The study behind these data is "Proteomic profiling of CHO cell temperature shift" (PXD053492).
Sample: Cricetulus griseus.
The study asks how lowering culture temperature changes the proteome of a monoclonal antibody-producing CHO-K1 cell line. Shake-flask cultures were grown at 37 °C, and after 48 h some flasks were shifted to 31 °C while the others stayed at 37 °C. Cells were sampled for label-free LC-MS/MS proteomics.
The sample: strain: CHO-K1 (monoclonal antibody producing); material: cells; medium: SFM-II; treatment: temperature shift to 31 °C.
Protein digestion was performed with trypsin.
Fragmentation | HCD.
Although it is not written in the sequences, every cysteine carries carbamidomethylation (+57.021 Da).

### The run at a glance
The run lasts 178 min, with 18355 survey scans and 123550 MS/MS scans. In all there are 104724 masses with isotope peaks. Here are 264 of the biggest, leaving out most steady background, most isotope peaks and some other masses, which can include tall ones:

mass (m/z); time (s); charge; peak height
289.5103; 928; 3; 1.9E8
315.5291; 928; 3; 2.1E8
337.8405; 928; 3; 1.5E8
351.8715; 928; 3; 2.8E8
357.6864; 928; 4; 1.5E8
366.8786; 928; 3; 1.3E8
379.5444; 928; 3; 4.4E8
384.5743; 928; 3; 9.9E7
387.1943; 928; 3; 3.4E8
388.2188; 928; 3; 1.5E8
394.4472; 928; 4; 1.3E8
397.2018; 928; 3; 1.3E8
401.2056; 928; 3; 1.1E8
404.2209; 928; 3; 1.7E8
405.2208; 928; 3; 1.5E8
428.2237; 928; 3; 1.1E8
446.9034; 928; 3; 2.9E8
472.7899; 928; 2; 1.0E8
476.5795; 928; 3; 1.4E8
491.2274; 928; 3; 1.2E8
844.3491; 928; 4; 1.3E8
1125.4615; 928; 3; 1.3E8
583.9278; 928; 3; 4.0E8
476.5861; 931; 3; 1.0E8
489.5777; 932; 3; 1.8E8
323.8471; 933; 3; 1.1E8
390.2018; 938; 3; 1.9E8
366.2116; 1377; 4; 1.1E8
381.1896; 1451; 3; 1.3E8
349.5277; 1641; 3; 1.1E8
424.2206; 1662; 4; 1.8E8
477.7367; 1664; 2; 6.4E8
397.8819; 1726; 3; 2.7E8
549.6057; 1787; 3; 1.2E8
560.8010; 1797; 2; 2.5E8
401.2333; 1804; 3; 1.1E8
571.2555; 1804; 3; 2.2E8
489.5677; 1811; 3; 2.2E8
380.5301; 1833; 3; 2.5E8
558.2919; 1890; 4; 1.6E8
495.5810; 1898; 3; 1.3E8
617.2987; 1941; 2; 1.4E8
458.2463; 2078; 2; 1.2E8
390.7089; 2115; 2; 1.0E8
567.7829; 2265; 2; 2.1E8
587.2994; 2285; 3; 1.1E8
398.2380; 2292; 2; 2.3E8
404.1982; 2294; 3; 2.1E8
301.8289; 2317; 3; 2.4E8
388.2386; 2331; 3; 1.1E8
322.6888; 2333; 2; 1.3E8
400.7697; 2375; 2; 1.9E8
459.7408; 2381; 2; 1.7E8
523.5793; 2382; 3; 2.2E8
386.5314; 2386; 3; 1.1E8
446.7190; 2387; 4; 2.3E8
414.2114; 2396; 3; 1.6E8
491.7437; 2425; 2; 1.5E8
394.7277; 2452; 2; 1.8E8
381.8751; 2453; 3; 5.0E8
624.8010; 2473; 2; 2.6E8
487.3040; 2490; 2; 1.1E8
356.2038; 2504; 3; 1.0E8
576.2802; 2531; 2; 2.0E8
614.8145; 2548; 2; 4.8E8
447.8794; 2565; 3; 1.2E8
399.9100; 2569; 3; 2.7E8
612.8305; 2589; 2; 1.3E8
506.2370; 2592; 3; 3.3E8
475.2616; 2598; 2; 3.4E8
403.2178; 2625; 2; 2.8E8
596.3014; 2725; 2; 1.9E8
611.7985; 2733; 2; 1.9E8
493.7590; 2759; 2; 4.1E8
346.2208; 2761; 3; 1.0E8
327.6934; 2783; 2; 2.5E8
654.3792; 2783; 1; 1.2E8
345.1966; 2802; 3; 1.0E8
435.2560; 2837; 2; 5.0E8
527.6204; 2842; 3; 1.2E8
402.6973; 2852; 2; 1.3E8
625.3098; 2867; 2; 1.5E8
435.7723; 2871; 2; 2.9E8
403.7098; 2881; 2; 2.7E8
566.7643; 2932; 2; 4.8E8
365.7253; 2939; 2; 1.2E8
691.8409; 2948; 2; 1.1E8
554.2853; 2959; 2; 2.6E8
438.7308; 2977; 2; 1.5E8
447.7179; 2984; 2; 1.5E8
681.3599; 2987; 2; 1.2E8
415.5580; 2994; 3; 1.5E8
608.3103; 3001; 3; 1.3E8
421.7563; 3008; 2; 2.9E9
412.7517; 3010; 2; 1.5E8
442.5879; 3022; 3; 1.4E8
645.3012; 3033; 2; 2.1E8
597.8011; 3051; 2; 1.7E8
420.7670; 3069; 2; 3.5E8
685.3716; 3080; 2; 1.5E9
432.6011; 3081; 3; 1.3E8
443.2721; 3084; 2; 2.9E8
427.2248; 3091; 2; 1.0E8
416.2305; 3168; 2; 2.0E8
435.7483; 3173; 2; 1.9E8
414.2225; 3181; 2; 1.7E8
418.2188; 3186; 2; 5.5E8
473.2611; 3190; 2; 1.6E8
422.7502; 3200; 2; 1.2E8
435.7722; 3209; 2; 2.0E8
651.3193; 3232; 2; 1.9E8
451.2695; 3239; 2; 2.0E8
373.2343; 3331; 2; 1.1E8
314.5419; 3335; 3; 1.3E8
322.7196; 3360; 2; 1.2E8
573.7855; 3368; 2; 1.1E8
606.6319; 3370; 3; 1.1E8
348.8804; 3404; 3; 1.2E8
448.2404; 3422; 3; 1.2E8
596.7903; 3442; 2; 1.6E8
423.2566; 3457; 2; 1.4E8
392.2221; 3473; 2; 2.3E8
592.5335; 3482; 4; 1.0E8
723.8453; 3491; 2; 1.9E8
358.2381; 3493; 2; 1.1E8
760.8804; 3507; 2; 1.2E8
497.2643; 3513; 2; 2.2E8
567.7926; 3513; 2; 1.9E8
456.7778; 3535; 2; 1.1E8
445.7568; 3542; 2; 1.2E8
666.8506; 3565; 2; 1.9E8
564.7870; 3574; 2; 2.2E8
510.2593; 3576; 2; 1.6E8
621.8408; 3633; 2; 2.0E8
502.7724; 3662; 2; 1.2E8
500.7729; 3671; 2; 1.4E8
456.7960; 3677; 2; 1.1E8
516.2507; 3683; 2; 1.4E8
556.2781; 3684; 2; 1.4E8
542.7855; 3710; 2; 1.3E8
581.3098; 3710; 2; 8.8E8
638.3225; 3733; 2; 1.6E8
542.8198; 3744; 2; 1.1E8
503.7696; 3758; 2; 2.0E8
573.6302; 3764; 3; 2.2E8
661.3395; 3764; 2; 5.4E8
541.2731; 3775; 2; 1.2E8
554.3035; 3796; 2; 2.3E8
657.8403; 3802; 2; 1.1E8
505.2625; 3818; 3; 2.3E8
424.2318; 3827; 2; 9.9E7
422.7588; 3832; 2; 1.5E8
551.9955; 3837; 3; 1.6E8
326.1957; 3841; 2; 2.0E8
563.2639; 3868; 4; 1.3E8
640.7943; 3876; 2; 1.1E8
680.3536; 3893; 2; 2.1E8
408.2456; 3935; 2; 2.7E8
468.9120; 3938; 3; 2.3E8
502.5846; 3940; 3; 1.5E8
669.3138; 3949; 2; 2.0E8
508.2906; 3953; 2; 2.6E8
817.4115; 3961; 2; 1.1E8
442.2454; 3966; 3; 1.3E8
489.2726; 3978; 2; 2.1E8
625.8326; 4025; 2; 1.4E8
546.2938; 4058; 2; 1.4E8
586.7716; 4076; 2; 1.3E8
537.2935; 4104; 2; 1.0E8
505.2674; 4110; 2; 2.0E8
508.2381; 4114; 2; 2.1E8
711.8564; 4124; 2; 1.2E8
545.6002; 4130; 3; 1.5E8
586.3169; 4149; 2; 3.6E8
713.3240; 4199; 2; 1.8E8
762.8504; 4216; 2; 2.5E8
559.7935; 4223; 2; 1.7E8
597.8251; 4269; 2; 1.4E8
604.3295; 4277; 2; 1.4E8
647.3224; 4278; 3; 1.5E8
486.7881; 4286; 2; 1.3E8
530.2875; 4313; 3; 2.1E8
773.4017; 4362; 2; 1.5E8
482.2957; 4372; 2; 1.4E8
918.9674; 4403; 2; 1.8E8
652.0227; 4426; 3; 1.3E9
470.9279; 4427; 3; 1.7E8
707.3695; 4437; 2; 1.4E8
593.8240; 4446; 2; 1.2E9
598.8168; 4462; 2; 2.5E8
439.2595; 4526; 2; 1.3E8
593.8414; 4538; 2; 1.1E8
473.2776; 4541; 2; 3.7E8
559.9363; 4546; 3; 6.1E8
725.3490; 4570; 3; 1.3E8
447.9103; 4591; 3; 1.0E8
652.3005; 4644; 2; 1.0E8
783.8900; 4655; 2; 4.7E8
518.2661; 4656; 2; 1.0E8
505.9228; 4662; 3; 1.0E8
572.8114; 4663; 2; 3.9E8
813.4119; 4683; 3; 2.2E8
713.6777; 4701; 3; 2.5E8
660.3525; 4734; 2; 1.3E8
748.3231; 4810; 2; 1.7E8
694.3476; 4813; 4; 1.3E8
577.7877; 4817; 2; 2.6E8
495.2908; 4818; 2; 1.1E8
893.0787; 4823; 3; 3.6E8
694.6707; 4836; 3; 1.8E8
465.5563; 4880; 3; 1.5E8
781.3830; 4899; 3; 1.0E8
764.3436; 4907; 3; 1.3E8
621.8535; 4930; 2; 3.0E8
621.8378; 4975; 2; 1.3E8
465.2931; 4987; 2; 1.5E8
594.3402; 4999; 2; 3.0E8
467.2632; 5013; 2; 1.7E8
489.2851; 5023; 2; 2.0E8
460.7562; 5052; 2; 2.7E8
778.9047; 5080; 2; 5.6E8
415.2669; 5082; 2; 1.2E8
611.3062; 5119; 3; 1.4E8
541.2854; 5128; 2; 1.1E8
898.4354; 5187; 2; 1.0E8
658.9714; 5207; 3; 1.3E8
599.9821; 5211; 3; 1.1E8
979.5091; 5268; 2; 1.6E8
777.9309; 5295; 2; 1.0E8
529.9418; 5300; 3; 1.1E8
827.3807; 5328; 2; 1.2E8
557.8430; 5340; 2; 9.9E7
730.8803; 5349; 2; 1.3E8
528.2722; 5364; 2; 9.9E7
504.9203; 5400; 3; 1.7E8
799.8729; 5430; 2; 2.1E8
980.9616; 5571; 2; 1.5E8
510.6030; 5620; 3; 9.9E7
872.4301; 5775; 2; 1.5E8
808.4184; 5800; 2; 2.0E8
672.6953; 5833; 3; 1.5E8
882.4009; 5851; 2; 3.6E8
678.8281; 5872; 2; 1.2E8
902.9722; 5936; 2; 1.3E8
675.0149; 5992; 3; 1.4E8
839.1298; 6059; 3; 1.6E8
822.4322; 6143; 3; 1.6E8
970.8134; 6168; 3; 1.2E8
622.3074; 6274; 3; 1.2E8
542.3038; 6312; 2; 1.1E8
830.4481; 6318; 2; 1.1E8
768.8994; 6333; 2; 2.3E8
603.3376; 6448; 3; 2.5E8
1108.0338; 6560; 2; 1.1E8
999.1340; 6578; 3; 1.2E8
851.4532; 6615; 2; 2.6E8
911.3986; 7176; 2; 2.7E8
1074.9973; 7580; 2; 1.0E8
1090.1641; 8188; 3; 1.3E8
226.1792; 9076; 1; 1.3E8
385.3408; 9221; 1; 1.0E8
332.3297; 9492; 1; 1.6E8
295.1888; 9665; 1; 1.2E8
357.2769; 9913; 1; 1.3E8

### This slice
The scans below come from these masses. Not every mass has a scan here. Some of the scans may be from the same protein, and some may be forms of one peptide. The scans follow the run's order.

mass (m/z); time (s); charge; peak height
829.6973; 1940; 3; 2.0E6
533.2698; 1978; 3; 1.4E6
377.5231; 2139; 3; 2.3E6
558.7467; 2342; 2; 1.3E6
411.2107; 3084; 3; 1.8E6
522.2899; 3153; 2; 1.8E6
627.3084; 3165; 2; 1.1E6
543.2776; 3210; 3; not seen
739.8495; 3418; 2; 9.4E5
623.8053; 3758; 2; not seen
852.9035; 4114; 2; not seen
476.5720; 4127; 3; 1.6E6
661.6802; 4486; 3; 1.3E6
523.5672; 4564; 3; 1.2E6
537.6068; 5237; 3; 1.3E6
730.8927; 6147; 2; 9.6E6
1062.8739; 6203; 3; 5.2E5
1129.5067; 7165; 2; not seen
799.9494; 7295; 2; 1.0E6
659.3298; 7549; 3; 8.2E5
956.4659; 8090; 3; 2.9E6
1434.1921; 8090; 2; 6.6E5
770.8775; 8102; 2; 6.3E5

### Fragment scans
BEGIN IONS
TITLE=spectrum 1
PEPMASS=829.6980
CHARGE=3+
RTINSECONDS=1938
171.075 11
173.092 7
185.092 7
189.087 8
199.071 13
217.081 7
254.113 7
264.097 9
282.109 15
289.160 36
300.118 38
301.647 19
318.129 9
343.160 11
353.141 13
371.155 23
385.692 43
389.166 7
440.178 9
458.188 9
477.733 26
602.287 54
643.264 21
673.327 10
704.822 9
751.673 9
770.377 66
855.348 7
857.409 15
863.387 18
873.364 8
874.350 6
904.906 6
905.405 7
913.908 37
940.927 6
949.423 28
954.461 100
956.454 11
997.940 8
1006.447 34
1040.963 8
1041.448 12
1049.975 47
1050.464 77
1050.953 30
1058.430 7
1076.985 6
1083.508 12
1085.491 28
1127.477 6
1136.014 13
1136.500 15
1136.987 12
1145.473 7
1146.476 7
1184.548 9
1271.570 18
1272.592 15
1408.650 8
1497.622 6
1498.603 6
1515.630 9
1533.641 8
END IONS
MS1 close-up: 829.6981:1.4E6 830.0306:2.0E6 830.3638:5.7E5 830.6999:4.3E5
Peptide call: ESTASNATSTEHSTEPSPAPTDGGR - very strong
Protein: Golgin subfamily A member 5 (Golga5, G3I1H4)
Fragment ions:
173.092 → int. TA
185.092 → int. PS
189.087 → a2+
199.071 → b2-H2O+
217.081 → b2+
289.160 → y3+
300.118 → b3-H2O+
301.647 → y6++
318.129 → b3+
371.155 → b4-H2O+
385.692 → y8++
389.166 → b4+
458.188 → b5-H2O+
477.733 → y10++
602.287 → y6+
643.264 → b7-H2O+
673.327 → y7+
704.822 → y14++
770.377 → y8+
857.409 → y9+
863.387 → y17++
904.906 → y18-H2O++
905.405 → y18-NH3++
913.908 → y18++
940.927 → y19-NH3++
949.423 → y19++
954.461 → y10+
997.940 → y20-NH3++
1006.447 → y20++
1040.963 → y21-H2O++
1041.448 → y21-NH3++
1049.975 → y21++
1083.508 → y11+
1085.491 → y22++
1136.014 → y23++
1184.548 → y12+
1271.570 → y13+
1408.650 → y14+
1515.630 → b15-H2O+
1533.641 → b15+

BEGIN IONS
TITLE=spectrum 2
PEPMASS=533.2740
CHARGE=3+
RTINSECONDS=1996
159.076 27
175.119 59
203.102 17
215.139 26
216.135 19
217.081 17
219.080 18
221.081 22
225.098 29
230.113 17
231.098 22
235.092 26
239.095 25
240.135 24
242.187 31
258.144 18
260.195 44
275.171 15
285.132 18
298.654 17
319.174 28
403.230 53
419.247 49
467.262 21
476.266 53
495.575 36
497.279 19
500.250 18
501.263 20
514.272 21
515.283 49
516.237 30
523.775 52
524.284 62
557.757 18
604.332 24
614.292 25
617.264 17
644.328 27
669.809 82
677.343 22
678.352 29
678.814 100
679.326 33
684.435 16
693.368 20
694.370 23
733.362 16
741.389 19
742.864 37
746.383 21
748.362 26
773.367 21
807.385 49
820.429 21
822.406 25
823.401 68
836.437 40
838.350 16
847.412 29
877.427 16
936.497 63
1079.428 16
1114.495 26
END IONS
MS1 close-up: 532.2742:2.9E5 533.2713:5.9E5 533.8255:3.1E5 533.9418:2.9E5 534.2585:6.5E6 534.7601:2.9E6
Peptide call: LKELDEEHSQELK - very strong
Protein: non-specific serine/threonine protein kinase (Slk, A0A8C2M6Q7)
Fragment ions:
242.187 → b2+
260.195 → y2+
495.575 → y12+++
500.250 → y8++
557.757 → y9++
604.332 → y5+
614.292 → y10++
669.809 → b11++
678.814 → y11++
741.389 → y6+
742.864 → y12++
1114.495 → y9+

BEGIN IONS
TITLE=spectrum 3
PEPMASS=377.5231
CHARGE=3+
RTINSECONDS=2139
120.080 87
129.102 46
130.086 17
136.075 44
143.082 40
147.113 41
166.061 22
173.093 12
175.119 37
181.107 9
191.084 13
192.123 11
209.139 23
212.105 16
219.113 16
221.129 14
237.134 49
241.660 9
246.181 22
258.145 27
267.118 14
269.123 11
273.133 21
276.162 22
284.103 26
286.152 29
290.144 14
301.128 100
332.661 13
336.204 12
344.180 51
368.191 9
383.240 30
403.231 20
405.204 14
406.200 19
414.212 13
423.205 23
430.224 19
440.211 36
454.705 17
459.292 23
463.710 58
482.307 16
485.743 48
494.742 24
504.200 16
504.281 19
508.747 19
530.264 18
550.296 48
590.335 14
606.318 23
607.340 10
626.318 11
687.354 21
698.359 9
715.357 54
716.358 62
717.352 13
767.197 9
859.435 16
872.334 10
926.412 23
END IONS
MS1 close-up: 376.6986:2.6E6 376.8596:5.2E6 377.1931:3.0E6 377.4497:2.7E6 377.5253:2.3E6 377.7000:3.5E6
Peptide call: AAETAHFIDR - very strong
Protein: Apoptosis-associated speck-like protein containing a CARD (LOC100757158, A0A061IB78)
Fragment ions:
120.080 → F immonium
143.082 → b2+
175.119 → y1+
290.144 → y2+
344.180 → y5++
403.231 → y3+
430.224 → y7++
485.743 → y8-H2O++
494.742 → y8++
530.264 → y9++
550.296 → y4+
687.354 → y5+
859.435 → y7+
Likely co-fragmented peptide: ERHPGSFDVVHVK (4+, m/z 377.45): y1+ 147.113, y2+ 246.181, b2+ 286.152, y3+ 383.240, b3+ 423.205, y4+ 482.307, b8+ 926.412

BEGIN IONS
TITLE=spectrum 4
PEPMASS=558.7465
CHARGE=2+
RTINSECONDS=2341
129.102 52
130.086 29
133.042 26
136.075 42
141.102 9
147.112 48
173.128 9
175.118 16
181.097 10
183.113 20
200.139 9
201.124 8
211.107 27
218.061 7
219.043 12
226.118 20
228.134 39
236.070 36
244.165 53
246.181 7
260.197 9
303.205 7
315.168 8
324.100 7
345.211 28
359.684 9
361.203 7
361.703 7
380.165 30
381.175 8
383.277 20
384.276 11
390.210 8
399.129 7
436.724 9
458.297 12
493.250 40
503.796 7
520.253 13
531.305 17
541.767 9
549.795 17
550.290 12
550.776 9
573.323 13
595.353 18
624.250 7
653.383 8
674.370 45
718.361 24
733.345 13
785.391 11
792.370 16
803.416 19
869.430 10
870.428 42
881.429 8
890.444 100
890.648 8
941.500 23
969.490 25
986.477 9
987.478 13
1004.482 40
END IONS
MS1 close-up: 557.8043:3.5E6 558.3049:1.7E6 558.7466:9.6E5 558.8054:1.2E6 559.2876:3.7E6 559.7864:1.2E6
Peptide call: NQHIPQYCG - strong
Protein: Cathepsin Z (ctsz, Q9EPP7)
Fragment ions:
133.042 → C(cam) immonium
136.075 → Y immonium
218.061 → y2-H2O+
236.070 → y2+
359.684 → b6++
380.165 → b3+
399.129 → y3+
493.250 → b4+
624.250 → y5+
718.361 → b6+
881.429 → b7+

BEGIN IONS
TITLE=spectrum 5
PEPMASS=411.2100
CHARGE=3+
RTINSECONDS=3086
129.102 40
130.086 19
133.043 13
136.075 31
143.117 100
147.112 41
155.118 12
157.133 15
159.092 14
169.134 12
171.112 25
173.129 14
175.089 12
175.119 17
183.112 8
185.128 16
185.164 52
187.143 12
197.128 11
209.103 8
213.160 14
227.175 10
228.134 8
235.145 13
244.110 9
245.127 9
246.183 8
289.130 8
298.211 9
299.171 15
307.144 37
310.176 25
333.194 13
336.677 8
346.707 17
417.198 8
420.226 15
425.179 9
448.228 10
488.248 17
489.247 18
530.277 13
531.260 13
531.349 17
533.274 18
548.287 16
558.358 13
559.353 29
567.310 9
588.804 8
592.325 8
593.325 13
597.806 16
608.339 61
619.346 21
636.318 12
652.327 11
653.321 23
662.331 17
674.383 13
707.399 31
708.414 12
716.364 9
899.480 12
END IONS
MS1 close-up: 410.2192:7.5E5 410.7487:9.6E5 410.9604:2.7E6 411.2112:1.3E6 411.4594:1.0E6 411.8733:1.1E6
Peptide call: LGAGEKDAEDVK - strong
Protein: Serine/threonine-protein kinase N2 (H671_1g3263, A0A061ILT0)
Fragment ions:
129.102 → y1-H2O+
130.086 → y1-NH3+
143.117 → a2+
147.112 → y1+
171.112 → b2+
246.183 → y2+
299.171 → b4+
531.260 → y10++
653.321 → b7-H2O+

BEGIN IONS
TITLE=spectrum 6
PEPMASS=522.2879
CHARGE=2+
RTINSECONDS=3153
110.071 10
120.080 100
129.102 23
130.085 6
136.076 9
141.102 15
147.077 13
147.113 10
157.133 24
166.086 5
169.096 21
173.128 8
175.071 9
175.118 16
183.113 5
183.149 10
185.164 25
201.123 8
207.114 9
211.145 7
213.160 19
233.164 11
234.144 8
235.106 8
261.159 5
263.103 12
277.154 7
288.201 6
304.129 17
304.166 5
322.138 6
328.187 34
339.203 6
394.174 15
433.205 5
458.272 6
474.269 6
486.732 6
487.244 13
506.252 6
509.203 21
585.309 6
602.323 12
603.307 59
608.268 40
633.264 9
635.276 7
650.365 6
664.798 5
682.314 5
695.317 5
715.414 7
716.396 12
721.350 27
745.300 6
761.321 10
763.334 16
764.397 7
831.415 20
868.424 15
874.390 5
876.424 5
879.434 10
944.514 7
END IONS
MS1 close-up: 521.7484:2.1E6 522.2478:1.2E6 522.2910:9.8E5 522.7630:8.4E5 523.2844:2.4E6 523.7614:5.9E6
Peptide call: VLDIPGQSSK - very strong
Protein: a variant or close relative of Serine/threonine-protein kinase N2 (H671_1g3263, A0A061ILT0)
Fragment ions:
129.102 → y1-H2O+
130.085 → y1-NH3+
147.113 → y1+
185.164 → a2+
213.160 → b2+
234.144 → y2+
328.187 → b3+
506.252 → y5+
585.309 → y6-H2O+
603.307 → y6+
716.396 → y7+
831.415 → y8+
944.514 → y9+
Likely co-fragmented peptide: SSFLVDCSK (2+, m/z 521.75): b2+ 175.071, b3+ 322.138, y3+ 394.174, y4+ 509.203, y5+ 608.268, y6+ 721.350, y7+ 868.424

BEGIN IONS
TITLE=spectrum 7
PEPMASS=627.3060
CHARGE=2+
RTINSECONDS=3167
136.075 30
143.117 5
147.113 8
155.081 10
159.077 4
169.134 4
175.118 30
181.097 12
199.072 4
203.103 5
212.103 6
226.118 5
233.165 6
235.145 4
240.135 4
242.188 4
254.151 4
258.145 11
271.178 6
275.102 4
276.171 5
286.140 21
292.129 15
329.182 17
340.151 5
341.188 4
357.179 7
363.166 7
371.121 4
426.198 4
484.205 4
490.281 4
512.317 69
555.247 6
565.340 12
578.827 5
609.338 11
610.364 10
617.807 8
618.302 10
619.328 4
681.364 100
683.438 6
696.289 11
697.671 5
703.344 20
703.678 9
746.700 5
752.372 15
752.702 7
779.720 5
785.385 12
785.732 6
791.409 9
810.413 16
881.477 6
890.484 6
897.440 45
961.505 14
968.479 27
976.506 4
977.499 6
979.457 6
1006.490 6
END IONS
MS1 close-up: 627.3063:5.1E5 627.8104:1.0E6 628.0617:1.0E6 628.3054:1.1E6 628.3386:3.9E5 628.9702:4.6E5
Peptide call: N[+0.9840]GLASEPGPTGPR - moderate
Protein: Sphingosine-1-phosphate phosphatase 1 (Sgpp1, A0A8C2LER7), if the peptide is right
Fragment ions:
175.118 → y1+
258.145 → a3+
286.140 → b3+
329.182 → a4+
340.151 → b4-NH3+
341.188 → y7++
357.179 → b4+
426.198 → b5-H2O+
555.247 → b6-H2O+
618.302 → precursor-H2O++
681.364 → y7+
810.413 → y8+
897.440 → y9+
968.479 → y10+

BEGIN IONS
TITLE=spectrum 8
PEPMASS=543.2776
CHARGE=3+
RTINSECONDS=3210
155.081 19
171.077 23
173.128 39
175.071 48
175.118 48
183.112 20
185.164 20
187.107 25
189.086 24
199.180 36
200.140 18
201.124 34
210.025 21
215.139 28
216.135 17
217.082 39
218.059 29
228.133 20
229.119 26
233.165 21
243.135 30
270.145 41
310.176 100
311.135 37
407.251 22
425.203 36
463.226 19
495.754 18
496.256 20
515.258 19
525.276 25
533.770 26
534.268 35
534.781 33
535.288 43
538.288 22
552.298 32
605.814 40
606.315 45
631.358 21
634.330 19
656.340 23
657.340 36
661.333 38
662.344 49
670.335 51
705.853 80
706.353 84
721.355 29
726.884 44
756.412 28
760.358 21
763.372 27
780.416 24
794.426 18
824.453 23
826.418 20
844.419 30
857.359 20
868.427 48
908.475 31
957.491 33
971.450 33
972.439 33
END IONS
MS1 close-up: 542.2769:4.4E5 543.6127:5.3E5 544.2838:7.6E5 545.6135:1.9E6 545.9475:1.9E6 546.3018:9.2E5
Peptide call: SSLESSKQELIDYK via the M+1 peak - very strong
Protein: Golgin subfamily A member 5 (Golga5, G3I1H4)
Fragment ions:
175.071 → b2+
270.145 → b3-H2O+
310.176 → y2+
425.203 → y3+
538.288 → y4+
605.814 → y10++
606.315 → y10++ M+1
661.333 → y11-H2O++
670.335 → y11++
726.884 → y12++
780.416 → y6+
908.475 → y7+

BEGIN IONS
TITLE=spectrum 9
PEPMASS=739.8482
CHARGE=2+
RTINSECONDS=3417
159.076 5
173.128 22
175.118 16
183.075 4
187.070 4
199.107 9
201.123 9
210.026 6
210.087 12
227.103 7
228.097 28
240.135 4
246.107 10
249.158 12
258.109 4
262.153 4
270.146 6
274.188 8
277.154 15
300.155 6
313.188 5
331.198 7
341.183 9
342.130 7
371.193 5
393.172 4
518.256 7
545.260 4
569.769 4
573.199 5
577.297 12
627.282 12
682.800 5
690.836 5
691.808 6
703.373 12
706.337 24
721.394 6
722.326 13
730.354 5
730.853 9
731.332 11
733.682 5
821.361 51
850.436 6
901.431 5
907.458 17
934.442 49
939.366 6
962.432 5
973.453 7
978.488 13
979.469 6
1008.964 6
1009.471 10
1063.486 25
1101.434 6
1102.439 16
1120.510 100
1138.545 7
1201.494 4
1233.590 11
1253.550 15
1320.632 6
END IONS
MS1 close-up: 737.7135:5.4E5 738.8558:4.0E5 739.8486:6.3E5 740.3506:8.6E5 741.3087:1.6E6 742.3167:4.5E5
Peptide call: ASSLGEIDESSEVR - very strong
Protein: Serine/threonine-protein kinase N2 (H671_1g3263, A0A061ILT0)
Fragment ions:
159.076 → b2+
173.128 → int. SL-CO
175.118 → y1+
187.070 → int. GE
201.123 → int. SL
228.097 → b3-H2O+
246.107 → b3+
274.188 → y2+
300.155 → int. LGE
341.183 → b4-H2O+
545.260 → b6+
577.297 → y5+
706.337 → y6+
730.853 → precursor-H2O++
731.332 → precursor-NH3++
821.361 → y7+
934.442 → y8+
1063.486 → y9+
1120.510 → y10+
1233.590 → y11+
1320.632 → y12+

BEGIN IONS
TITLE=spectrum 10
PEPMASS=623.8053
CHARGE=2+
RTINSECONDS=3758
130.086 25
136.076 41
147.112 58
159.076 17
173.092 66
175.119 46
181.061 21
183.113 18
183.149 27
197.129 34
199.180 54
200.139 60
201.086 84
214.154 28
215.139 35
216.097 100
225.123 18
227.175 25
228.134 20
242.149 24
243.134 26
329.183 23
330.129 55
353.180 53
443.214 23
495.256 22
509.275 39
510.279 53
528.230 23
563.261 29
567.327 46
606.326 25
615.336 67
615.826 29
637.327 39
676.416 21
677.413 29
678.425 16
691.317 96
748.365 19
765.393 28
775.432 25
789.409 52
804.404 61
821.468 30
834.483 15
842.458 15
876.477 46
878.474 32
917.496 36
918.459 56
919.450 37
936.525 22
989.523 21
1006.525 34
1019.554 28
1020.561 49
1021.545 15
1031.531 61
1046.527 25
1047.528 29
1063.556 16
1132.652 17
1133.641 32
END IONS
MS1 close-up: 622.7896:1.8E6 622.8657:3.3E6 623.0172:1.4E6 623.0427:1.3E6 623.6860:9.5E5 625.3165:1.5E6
Peptide call: AEELIQEMQR - very strong
Protein: Rab GTPase-binding effector protein 2 (H671_3g10122, A0A061I7E8)
Fragment ions:
173.092 → a2+
175.119 → y1+
201.086 → b2+
330.129 → b3+
443.214 → b4+
563.261 → y4+
691.317 → y5+
804.404 → y6+
917.496 → y7+
1046.527 → y8+
1047.528 → y8+ M+1
Likely co-fragmented peptide: NLPPSGAVPVTGTPPHVVK (3+, m/z 623.01): y1+ 147.112, b2+ 228.134, b5+ 509.275, b7+ 637.327, y6+ 676.416, y8+ 834.483

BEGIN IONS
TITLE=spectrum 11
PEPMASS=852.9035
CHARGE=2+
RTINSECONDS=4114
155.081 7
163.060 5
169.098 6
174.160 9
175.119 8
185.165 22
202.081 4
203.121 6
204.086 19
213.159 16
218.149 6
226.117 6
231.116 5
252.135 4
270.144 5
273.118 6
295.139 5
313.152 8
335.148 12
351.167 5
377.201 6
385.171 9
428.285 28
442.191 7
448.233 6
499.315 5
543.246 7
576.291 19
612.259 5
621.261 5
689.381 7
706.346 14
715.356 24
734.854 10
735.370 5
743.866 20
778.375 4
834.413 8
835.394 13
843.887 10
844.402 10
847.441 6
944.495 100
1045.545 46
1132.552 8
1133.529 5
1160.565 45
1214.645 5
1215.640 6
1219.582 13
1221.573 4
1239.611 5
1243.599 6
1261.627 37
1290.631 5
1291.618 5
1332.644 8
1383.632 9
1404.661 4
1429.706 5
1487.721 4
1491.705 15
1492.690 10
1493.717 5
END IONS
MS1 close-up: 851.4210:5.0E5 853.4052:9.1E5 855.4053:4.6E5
Peptide call: MSGPATDTPSAIQICR - very strong
Protein: Uncharacterized protein (I79_025397, G3IN85)
Fragment ions:
155.081 → int. GP
169.098 → int. PA
175.119 → y1+
226.117 → int. GPA
252.135 → int. PAT-H2O
270.144 → int. PAT
313.152 → int. SGPA
335.148 → y2+
385.171 → int. PATD
448.233 → y3+
576.291 → y4+
689.381 → y5+
706.346 → y13-H2O++
715.356 → y13++
734.854 → y14-H2O++
743.866 → y14++
778.375 → y15-H2O++
843.887 → precursor-H2O++
847.441 → y7+
944.495 → y8+
1045.545 → y9+
1160.565 → y10+
1243.599 → y11-H2O+
1261.627 → y11+
1332.644 → y12+
1429.706 → y13+

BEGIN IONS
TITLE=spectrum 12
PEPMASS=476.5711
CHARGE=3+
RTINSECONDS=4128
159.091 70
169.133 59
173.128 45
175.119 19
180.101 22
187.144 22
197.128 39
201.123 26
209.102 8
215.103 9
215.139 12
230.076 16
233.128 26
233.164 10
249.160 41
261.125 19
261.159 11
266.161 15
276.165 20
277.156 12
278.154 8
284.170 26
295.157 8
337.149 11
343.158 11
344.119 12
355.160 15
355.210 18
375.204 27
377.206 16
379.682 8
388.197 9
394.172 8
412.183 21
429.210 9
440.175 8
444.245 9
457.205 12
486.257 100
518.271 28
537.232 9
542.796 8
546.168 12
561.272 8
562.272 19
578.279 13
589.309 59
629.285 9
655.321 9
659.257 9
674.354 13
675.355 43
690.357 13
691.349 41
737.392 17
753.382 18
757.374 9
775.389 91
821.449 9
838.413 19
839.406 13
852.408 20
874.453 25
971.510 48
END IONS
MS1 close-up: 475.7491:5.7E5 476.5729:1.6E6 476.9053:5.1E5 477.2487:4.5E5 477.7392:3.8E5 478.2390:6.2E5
Peptide call: GGNDLPVWAYAHK - very strong
Protein: Cathepsin Z (ctsz, Q9EPP7)
Fragment ions:
159.091 → W immonium
169.133 → int. PV-CO
197.128 → int. PV
209.102 → int. AH
230.076 → int. ND
266.161 → y2-H2O+
284.170 → y2+
295.157 → y5++
343.158 → int. NDL
344.119 → b4+
355.210 → y3+
379.682 → y6-NH3++
388.197 → y6++
429.210 → a5+
440.175 → b5-NH3+
457.205 → b5+
486.257 → y8++
518.271 → y4+
537.232 → b6-NH3+
542.796 → y9++
589.309 → y5+
775.389 → y6+
839.406 → b8+
874.453 → y7+
971.510 → y8+

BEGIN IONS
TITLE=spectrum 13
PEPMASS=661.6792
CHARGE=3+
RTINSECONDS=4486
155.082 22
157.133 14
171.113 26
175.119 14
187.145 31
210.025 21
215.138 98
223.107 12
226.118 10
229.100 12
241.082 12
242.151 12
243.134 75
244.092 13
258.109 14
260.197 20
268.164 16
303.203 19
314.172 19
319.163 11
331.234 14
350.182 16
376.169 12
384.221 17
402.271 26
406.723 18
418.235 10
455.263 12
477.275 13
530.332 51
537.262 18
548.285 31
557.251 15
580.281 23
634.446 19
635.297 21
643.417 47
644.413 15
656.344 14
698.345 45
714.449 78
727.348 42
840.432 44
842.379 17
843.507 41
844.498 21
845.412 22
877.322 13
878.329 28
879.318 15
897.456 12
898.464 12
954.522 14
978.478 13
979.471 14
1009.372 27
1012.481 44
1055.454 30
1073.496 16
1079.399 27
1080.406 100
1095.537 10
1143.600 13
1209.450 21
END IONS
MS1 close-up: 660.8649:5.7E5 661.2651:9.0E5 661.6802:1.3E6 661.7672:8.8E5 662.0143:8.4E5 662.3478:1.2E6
Peptide call: AVGSHQFLGDQEAIQAAIK - very strong
Protein: Phosphoglycerate mutase (Bpgm, G3IE24)
Fragment ions:
171.113 → b2+
260.197 → y2+
314.172 → int. EAI
331.234 → y3+
402.271 → y4+
477.275 → y9-H2O++
530.332 → y5+
580.281 → b6+
635.297 → b12++
643.417 → y6+
714.449 → y7+
727.348 → b7+
840.432 → b8+
897.456 → b9+
898.464 → b9+ M+1
954.522 → y9-NH3+
1012.481 → b10+
1143.600 → y11+

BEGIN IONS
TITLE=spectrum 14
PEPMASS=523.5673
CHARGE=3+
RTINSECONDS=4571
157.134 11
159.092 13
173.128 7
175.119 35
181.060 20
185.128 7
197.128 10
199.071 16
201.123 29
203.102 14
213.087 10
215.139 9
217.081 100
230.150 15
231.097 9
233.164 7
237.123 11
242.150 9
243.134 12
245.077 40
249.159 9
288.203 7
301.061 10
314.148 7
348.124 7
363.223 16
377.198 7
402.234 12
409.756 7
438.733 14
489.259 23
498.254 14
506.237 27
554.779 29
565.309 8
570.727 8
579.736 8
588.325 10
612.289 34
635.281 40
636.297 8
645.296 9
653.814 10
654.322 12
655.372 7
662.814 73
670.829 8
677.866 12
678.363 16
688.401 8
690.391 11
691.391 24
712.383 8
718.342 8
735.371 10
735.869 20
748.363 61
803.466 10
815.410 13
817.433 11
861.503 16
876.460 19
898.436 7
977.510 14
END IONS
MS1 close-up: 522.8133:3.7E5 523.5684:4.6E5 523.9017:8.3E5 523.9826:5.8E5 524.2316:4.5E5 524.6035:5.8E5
Peptide call: SEEDMTKLCYHR - very strong
Protein: UDP-N-acetylglucosamine--peptide N-acetylglucosaminyltransferase 110 kDa subunit (H671_xg20119, A0A061HYQ7)
Fragment ions:
175.119 → y1+
199.071 → b2-H2O+
217.081 → b2+
348.124 → int. DMT
438.733 → y6++
489.259 → y7++
554.779 → y8++
612.289 → y9++
635.281 → y4+
748.363 → y5+
876.460 → y6+
977.510 → y7+

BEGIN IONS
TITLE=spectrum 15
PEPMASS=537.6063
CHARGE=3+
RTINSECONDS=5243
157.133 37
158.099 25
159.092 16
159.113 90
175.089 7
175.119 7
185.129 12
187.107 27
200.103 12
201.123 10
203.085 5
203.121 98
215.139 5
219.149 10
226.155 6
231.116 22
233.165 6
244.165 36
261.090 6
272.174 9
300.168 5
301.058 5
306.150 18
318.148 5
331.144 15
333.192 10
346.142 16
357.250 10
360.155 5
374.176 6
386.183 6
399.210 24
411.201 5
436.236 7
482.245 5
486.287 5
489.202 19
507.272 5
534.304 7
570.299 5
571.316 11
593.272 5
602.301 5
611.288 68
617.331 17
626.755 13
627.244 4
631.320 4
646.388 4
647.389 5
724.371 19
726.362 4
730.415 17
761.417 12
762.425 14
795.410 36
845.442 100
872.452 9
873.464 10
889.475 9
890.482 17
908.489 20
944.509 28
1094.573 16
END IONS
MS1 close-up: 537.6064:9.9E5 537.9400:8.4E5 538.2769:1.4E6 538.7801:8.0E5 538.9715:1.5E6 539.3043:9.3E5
Peptide call: SVMAQWLAIPDHSR - very strong
Protein: Enoyl-CoA delta isomerase 1, mitochondrial (Eci1, A0A9J7JXD7)
Fragment ions:
159.092 → W immonium
159.113 → a2+
175.119 → y1+
187.107 → b2+
306.150 → y5++
318.148 → b3+
331.144 → int. MAQ
386.183 → int. AQW
399.210 → y3+
593.272 → y5-H2O+
611.288 → y5+
724.371 → y6+
795.410 → y7+
890.482 → y8-H2O+
908.489 → y8+
1094.573 → y9+

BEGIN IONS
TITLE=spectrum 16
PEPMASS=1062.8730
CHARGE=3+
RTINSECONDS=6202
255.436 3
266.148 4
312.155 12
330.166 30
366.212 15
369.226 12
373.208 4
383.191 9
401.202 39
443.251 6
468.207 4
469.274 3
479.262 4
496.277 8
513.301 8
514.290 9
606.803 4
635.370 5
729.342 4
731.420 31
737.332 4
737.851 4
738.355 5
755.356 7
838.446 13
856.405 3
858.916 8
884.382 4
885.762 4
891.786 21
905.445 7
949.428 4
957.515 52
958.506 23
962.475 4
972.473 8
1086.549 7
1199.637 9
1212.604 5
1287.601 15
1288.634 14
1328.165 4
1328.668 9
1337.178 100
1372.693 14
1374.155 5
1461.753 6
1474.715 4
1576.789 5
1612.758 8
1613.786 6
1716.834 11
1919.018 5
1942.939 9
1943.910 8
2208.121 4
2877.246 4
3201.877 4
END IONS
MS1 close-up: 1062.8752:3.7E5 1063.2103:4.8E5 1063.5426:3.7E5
Peptide call: ISELAPPASDSTVTKLDFDLEPEPPPAPPR - strong
Protein: Serine/threonine-protein kinase N2 (H671_1g3263, A0A061ILT0)
Fragment ions:
266.148 → int. APP
312.155 → b3-H2O+
330.166 → b3+
366.212 → y7++
369.226 → y3+
401.202 → int. SELA
443.251 → b4+
468.207 → int. PPASD
479.262 → y9++
496.277 → b5-H2O+
514.290 → b5+
731.420 → y7+
957.515 → y9+
1086.549 → y10+
1199.637 → y11+
1288.634 → y24++
1328.165 → y25-H2O++
1328.668 → y25-NH3++
1337.178 → y25++
1372.693 → y26++
1461.753 → y13+
1576.789 → y14+
1919.018 → y17+

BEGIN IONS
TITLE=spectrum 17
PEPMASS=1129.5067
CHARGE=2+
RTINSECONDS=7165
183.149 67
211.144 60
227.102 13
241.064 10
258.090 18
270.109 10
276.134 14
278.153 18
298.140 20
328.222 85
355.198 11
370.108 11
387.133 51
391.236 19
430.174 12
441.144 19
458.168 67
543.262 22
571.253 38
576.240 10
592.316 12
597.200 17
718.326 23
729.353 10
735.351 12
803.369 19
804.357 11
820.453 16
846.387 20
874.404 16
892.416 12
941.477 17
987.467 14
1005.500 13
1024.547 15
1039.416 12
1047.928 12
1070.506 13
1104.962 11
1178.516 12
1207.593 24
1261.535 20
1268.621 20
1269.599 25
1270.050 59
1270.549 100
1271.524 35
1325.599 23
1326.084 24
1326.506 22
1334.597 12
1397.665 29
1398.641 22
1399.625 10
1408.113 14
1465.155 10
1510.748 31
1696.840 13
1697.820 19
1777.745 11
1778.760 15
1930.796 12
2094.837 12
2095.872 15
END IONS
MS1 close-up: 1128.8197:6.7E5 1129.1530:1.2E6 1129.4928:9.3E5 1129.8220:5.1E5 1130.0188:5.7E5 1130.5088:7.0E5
Peptide call: GGTGASYNLAIEEACTYGDPIV - weak
Protein: Cathepsin Z (ctsz, Q9EPP7), if the peptide is right
Fragment ions:
328.222 → y3+
576.240 → b7-H2O+
803.369 → b9-H2O+
804.357 → b9-NH3+
874.404 → b10-H2O+
892.416 → b10+
1005.500 → b11+
1334.597 → b14+
1930.796 → b19+
Likely co-fragmented peptide: LSATSTWLEDEGFGATTVMLK (2+, m/z 1129.07): y3+ 391.236, y8+ 820.453, y10+ 1024.547, y12+ 1268.621, y13+ 1397.665, y14+ 1510.748

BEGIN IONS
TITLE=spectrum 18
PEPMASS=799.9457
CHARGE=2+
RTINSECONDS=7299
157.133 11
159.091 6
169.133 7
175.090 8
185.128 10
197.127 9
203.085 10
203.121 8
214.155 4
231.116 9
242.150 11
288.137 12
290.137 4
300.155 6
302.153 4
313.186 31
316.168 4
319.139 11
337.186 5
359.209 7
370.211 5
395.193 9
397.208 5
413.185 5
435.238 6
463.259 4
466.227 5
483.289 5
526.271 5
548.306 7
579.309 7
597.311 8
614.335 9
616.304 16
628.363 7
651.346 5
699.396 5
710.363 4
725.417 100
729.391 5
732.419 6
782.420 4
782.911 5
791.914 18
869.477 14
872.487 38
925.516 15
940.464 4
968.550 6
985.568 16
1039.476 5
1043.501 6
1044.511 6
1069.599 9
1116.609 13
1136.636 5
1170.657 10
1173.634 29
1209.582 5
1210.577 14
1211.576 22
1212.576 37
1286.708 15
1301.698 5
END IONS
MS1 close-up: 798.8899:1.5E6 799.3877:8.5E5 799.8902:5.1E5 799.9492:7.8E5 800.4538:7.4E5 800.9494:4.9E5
Peptide call: ALQLGMLFPPAEALK - very strong
Protein: Enoyl-CoA delta isomerase 1, mitochondrial (Eci1, A0A9J7JXD7)
Fragment ions:
157.133 → a2+
185.128 → b2+
214.155 → int. LQ-CO
242.150 → int. LQ
302.153 → int. LGM
313.186 → b3+
395.193 → int. PPAE
466.227 → int. PPAEA
483.289 → b5+
579.309 → int. PPAEAL
597.311 → b6-NH3+
614.335 → b6+
628.363 → y6+
725.417 → y7+
872.487 → y8+
968.550 → y9-NH3+
985.568 → y9+
1116.609 → y10+
1173.634 → y11+
1286.708 → y12+

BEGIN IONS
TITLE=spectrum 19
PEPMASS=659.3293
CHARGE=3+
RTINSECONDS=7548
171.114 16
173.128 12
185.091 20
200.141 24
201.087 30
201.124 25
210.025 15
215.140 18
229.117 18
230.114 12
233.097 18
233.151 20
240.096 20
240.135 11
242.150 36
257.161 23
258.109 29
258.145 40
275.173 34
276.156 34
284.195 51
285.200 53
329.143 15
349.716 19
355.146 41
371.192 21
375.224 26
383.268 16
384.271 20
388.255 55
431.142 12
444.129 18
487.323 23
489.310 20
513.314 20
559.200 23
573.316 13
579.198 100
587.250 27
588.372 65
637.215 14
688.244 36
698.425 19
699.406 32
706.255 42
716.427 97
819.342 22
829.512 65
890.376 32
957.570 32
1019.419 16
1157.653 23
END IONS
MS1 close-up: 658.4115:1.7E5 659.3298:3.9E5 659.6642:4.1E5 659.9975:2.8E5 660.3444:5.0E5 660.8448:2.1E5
Peptide call: EMGMQELAEQLQTVIQK - very strong
Protein: Apoptosis-associated speck-like protein containing a CARD (LOC100757158, A0A061IB78)
Fragment ions:
173.128 → int. TV-CO
201.087 → int. AE
201.124 → int. TV
230.114 → int. QT
233.097 → a2+
242.150 → int. QL
257.161 → y2-H2O+
258.109 → int. QE
258.145 → y2-NH3+
275.173 → y2+
349.716 → y6-H2O++
371.192 → int. QEL
388.255 → y3+
431.142 → b4-H2O+
487.323 → y4+
559.200 → b5-H2O+
588.372 → y5+
688.244 → b6-H2O+
698.425 → y6-H2O+
699.406 → y6-NH3+
706.255 → b6+
716.427 → y6+
819.342 → b7+
829.512 → y7+
890.376 → b8+
957.570 → y8+
1019.419 → b9+
1157.653 → y10+

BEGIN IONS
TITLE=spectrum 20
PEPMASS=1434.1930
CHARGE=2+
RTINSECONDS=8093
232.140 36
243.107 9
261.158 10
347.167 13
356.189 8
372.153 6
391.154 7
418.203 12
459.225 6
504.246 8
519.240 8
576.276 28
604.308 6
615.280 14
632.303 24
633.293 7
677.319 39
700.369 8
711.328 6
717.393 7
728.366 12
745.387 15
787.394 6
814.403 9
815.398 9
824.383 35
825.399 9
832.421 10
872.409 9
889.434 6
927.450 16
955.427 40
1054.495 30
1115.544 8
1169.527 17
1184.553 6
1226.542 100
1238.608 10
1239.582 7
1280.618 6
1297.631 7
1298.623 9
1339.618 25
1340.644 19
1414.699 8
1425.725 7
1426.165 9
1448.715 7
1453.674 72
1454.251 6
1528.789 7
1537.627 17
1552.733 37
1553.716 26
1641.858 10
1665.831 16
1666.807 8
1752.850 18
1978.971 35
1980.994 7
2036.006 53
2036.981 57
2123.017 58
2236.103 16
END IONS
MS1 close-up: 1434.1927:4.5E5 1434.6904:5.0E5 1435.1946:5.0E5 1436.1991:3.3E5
Peptide call: LFENQLSGPESLVNIGDVMFTGTADGR - very strong
Protein: Adipocyte plasma membrane-associated protein (Apmap, G3H6Z8)
Fragment ions:
232.140 → y2+
243.107 → int. NQ
261.158 → b2+
347.167 → y3+
372.153 → int. ENQ
418.203 → y4+
504.246 → b4+
576.276 → y6+
604.308 → a5+
615.280 → b5-NH3+
632.303 → b5+
677.319 → y7+
717.393 → a6+
728.366 → b6-NH3+
745.387 → b6+
814.403 → b7-H2O+
815.398 → b7-NH3+
824.383 → y8+
832.421 → b7+
872.409 → b8-NH3+
889.434 → b8+
955.427 → y9+
1054.495 → y10+
1115.544 → b10+
1169.527 → y11+
1184.553 → b11-H2O+
1226.542 → y12+
1239.582 → y24++
1297.631 → b12-H2O+
1298.623 → b12-NH3+
1339.618 → y13+
1414.699 → b13+
1453.674 → y14+
1528.789 → b14+
1552.733 → y15+
1641.858 → b15+
1665.831 → y16+
1752.850 → y17+
1978.971 → y19+
2036.006 → y20+
2123.017 → y21+
2236.103 → y22+

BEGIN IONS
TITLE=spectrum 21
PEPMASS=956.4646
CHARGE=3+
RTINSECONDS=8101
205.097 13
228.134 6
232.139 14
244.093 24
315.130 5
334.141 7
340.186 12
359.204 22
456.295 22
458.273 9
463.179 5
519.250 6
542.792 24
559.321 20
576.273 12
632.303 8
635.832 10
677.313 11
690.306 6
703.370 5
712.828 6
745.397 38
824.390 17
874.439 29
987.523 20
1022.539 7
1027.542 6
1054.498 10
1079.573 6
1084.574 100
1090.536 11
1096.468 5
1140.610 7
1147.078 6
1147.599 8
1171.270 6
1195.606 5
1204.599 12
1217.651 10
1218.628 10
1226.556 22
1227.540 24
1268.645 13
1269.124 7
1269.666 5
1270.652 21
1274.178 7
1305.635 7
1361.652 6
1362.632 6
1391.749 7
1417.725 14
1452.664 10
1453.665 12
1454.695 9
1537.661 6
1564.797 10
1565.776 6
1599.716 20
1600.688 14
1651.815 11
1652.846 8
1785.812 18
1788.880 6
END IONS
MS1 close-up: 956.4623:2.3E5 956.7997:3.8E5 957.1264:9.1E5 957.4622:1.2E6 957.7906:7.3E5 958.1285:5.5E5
Same neutral mass as scan 20, in a different charge state and at about the same time. The peaks in common include scan 20's b6+, y2+, y6+, y7+, y8+, y10+, y12+ and y14+.
Peptide call: LFENQLSGPESLVNIGDVMFTGTADGR - strong
Protein: Adipocyte plasma membrane-associated protein (Apmap, G3H6Z8)
Fragment ions:
232.139 → y2+
519.250 → y5+
576.273 → y6+
632.303 → b5+
677.313 → y7+
745.397 → b6+
824.390 → y8+
1054.498 → y10+
1226.556 → y12+
1453.665 → y14+

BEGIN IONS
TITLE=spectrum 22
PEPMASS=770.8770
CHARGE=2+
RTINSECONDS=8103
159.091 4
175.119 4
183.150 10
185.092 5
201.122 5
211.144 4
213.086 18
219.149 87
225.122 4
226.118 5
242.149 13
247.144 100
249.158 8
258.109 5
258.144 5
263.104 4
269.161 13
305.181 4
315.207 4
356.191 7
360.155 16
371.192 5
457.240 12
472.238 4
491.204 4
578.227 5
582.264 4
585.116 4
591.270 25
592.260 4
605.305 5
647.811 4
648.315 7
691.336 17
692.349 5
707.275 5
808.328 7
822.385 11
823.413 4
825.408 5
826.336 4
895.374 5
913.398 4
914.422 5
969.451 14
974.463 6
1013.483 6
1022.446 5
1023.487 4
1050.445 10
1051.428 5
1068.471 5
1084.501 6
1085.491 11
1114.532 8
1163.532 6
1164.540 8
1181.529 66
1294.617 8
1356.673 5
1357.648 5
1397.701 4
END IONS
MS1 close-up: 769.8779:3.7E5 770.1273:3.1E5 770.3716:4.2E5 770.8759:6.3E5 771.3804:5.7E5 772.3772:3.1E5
Peptide call: FVIPDFMSFTSHI - very strong
Protein: glutaminase (A0A8C2M5K9)
Fragment ions:
183.150 → int. IP-CO
185.092 → int. PD-CO
211.144 → int. IP
213.086 → int. PD
219.149 → a2+
247.144 → b2+
263.104 → int. DF
269.161 → y2+
356.191 → y3+
360.155 → int. PDF
457.240 → y4+
578.227 → int. PDFMS
582.264 → y10-H2O++
591.270 → y10++
647.811 → y11++
648.315 → y11++ M+1
691.336 → y6+
822.385 → y7+
969.451 → y8+
1084.501 → b9+
1163.532 → y10-H2O+
1164.540 → y10-H2O+ M+1
1181.529 → y10+
1294.617 → y11+

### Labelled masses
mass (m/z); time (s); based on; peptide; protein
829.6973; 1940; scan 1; ESTASNATSTEHSTEPSPAPTDGGR; Golga5
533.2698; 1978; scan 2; LKELDEEHSQELK; Slk
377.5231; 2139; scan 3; AAETAHFIDR; Apoptosis-associated speck-like protein containing a CARD (A0A061IB78)
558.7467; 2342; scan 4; NQHIPQYCG; ctsz
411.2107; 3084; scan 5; LGAGEKDAEDVK; Serine/threonine-protein kinase N2 (A0A061ILT0)
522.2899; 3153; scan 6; VLDIPGQSSK; a variant or close relative of Serine/threonine-protein kinase N2 (A0A061ILT0)
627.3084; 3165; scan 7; N[+0.9840]GLASEPGPTGPR (uncertain); Sgpp1, if the peptide is right
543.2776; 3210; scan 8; SSLESSKQELIDYK via the M+1 peak; Golga5
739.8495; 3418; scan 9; ASSLGEIDESSEVR; Serine/threonine-protein kinase N2 (A0A061ILT0)
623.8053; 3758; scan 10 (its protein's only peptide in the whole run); AEELIQEMQR; Rab GTPase-binding effector protein 2 (A0A061I7E8) (rests on one peptide)
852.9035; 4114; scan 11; MSGPATDTPSAIQICR; Uncharacterized protein (G3IN85)
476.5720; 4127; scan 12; GGNDLPVWAYAHK; ctsz
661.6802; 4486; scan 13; AVGSHQFLGDQEAIQAAIK; Bpgm
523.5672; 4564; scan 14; SEEDMTKLCYHR; UDP-N-acetylglucosamine--peptide N-acetylglucosaminyltransferase 110 kDa subunit (A0A061HYQ7)
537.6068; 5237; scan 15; SVMAQWLAIPDHSR; Eci1
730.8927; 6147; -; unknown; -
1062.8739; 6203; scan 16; ISELAPPASDSTVTKLDFDLEPEPPPAPPR; Serine/threonine-protein kinase N2 (A0A061ILT0)
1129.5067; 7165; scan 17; GGTGASYNLAIEEACTYGDPIV (uncertain); ctsz, if the peptide is right
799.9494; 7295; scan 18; ALQLGMLFPPAEALK; Eci1
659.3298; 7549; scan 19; EMGMQELAEQLQTVIQK; Apoptosis-associated speck-like protein containing a CARD (A0A061IB78)
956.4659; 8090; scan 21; LFENQLSGPESLVNIGDVMFTGTADGR; Apmap
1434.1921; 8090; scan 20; LFENQLSGPESLVNIGDVMFTGTADGR; Apmap
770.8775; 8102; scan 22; FVIPDFMSFTSHI; glutaminase (A0A8C2M5K9)

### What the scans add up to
- Scans 1 and 8: 2 peptides of Golgin subfamily A member 5 (Golga5, G3I1H4). These scans cover residues 198-222 and 421-434 of its 733 residues.
- Scans 3 and 19: 2 peptides of Apoptosis-associated speck-like protein containing a CARD (LOC100757158, A0A061IB78). These scans cover residues 73-89 and 105-114 of its 192 residues.
- Scans 4 and 12: 2 peptides of Cathepsin Z (ctsz, Q9EPP7). These scans cover residues 84-92 and 136-148 of its 306 residues. Scan 17 may belong here too.
- Scans 5, 6, 9 and 16: 4 peptides of Serine/threonine-protein kinase N2 (H671_1g3263, A0A061ILT0) or of its close relatives.
- Scans 15 and 18: 2 peptides of Enoyl-CoA delta isomerase 1, mitochondrial (Eci1, A0A9J7JXD7). These scans cover residues 192-206 and 225-238 of its 289 residues.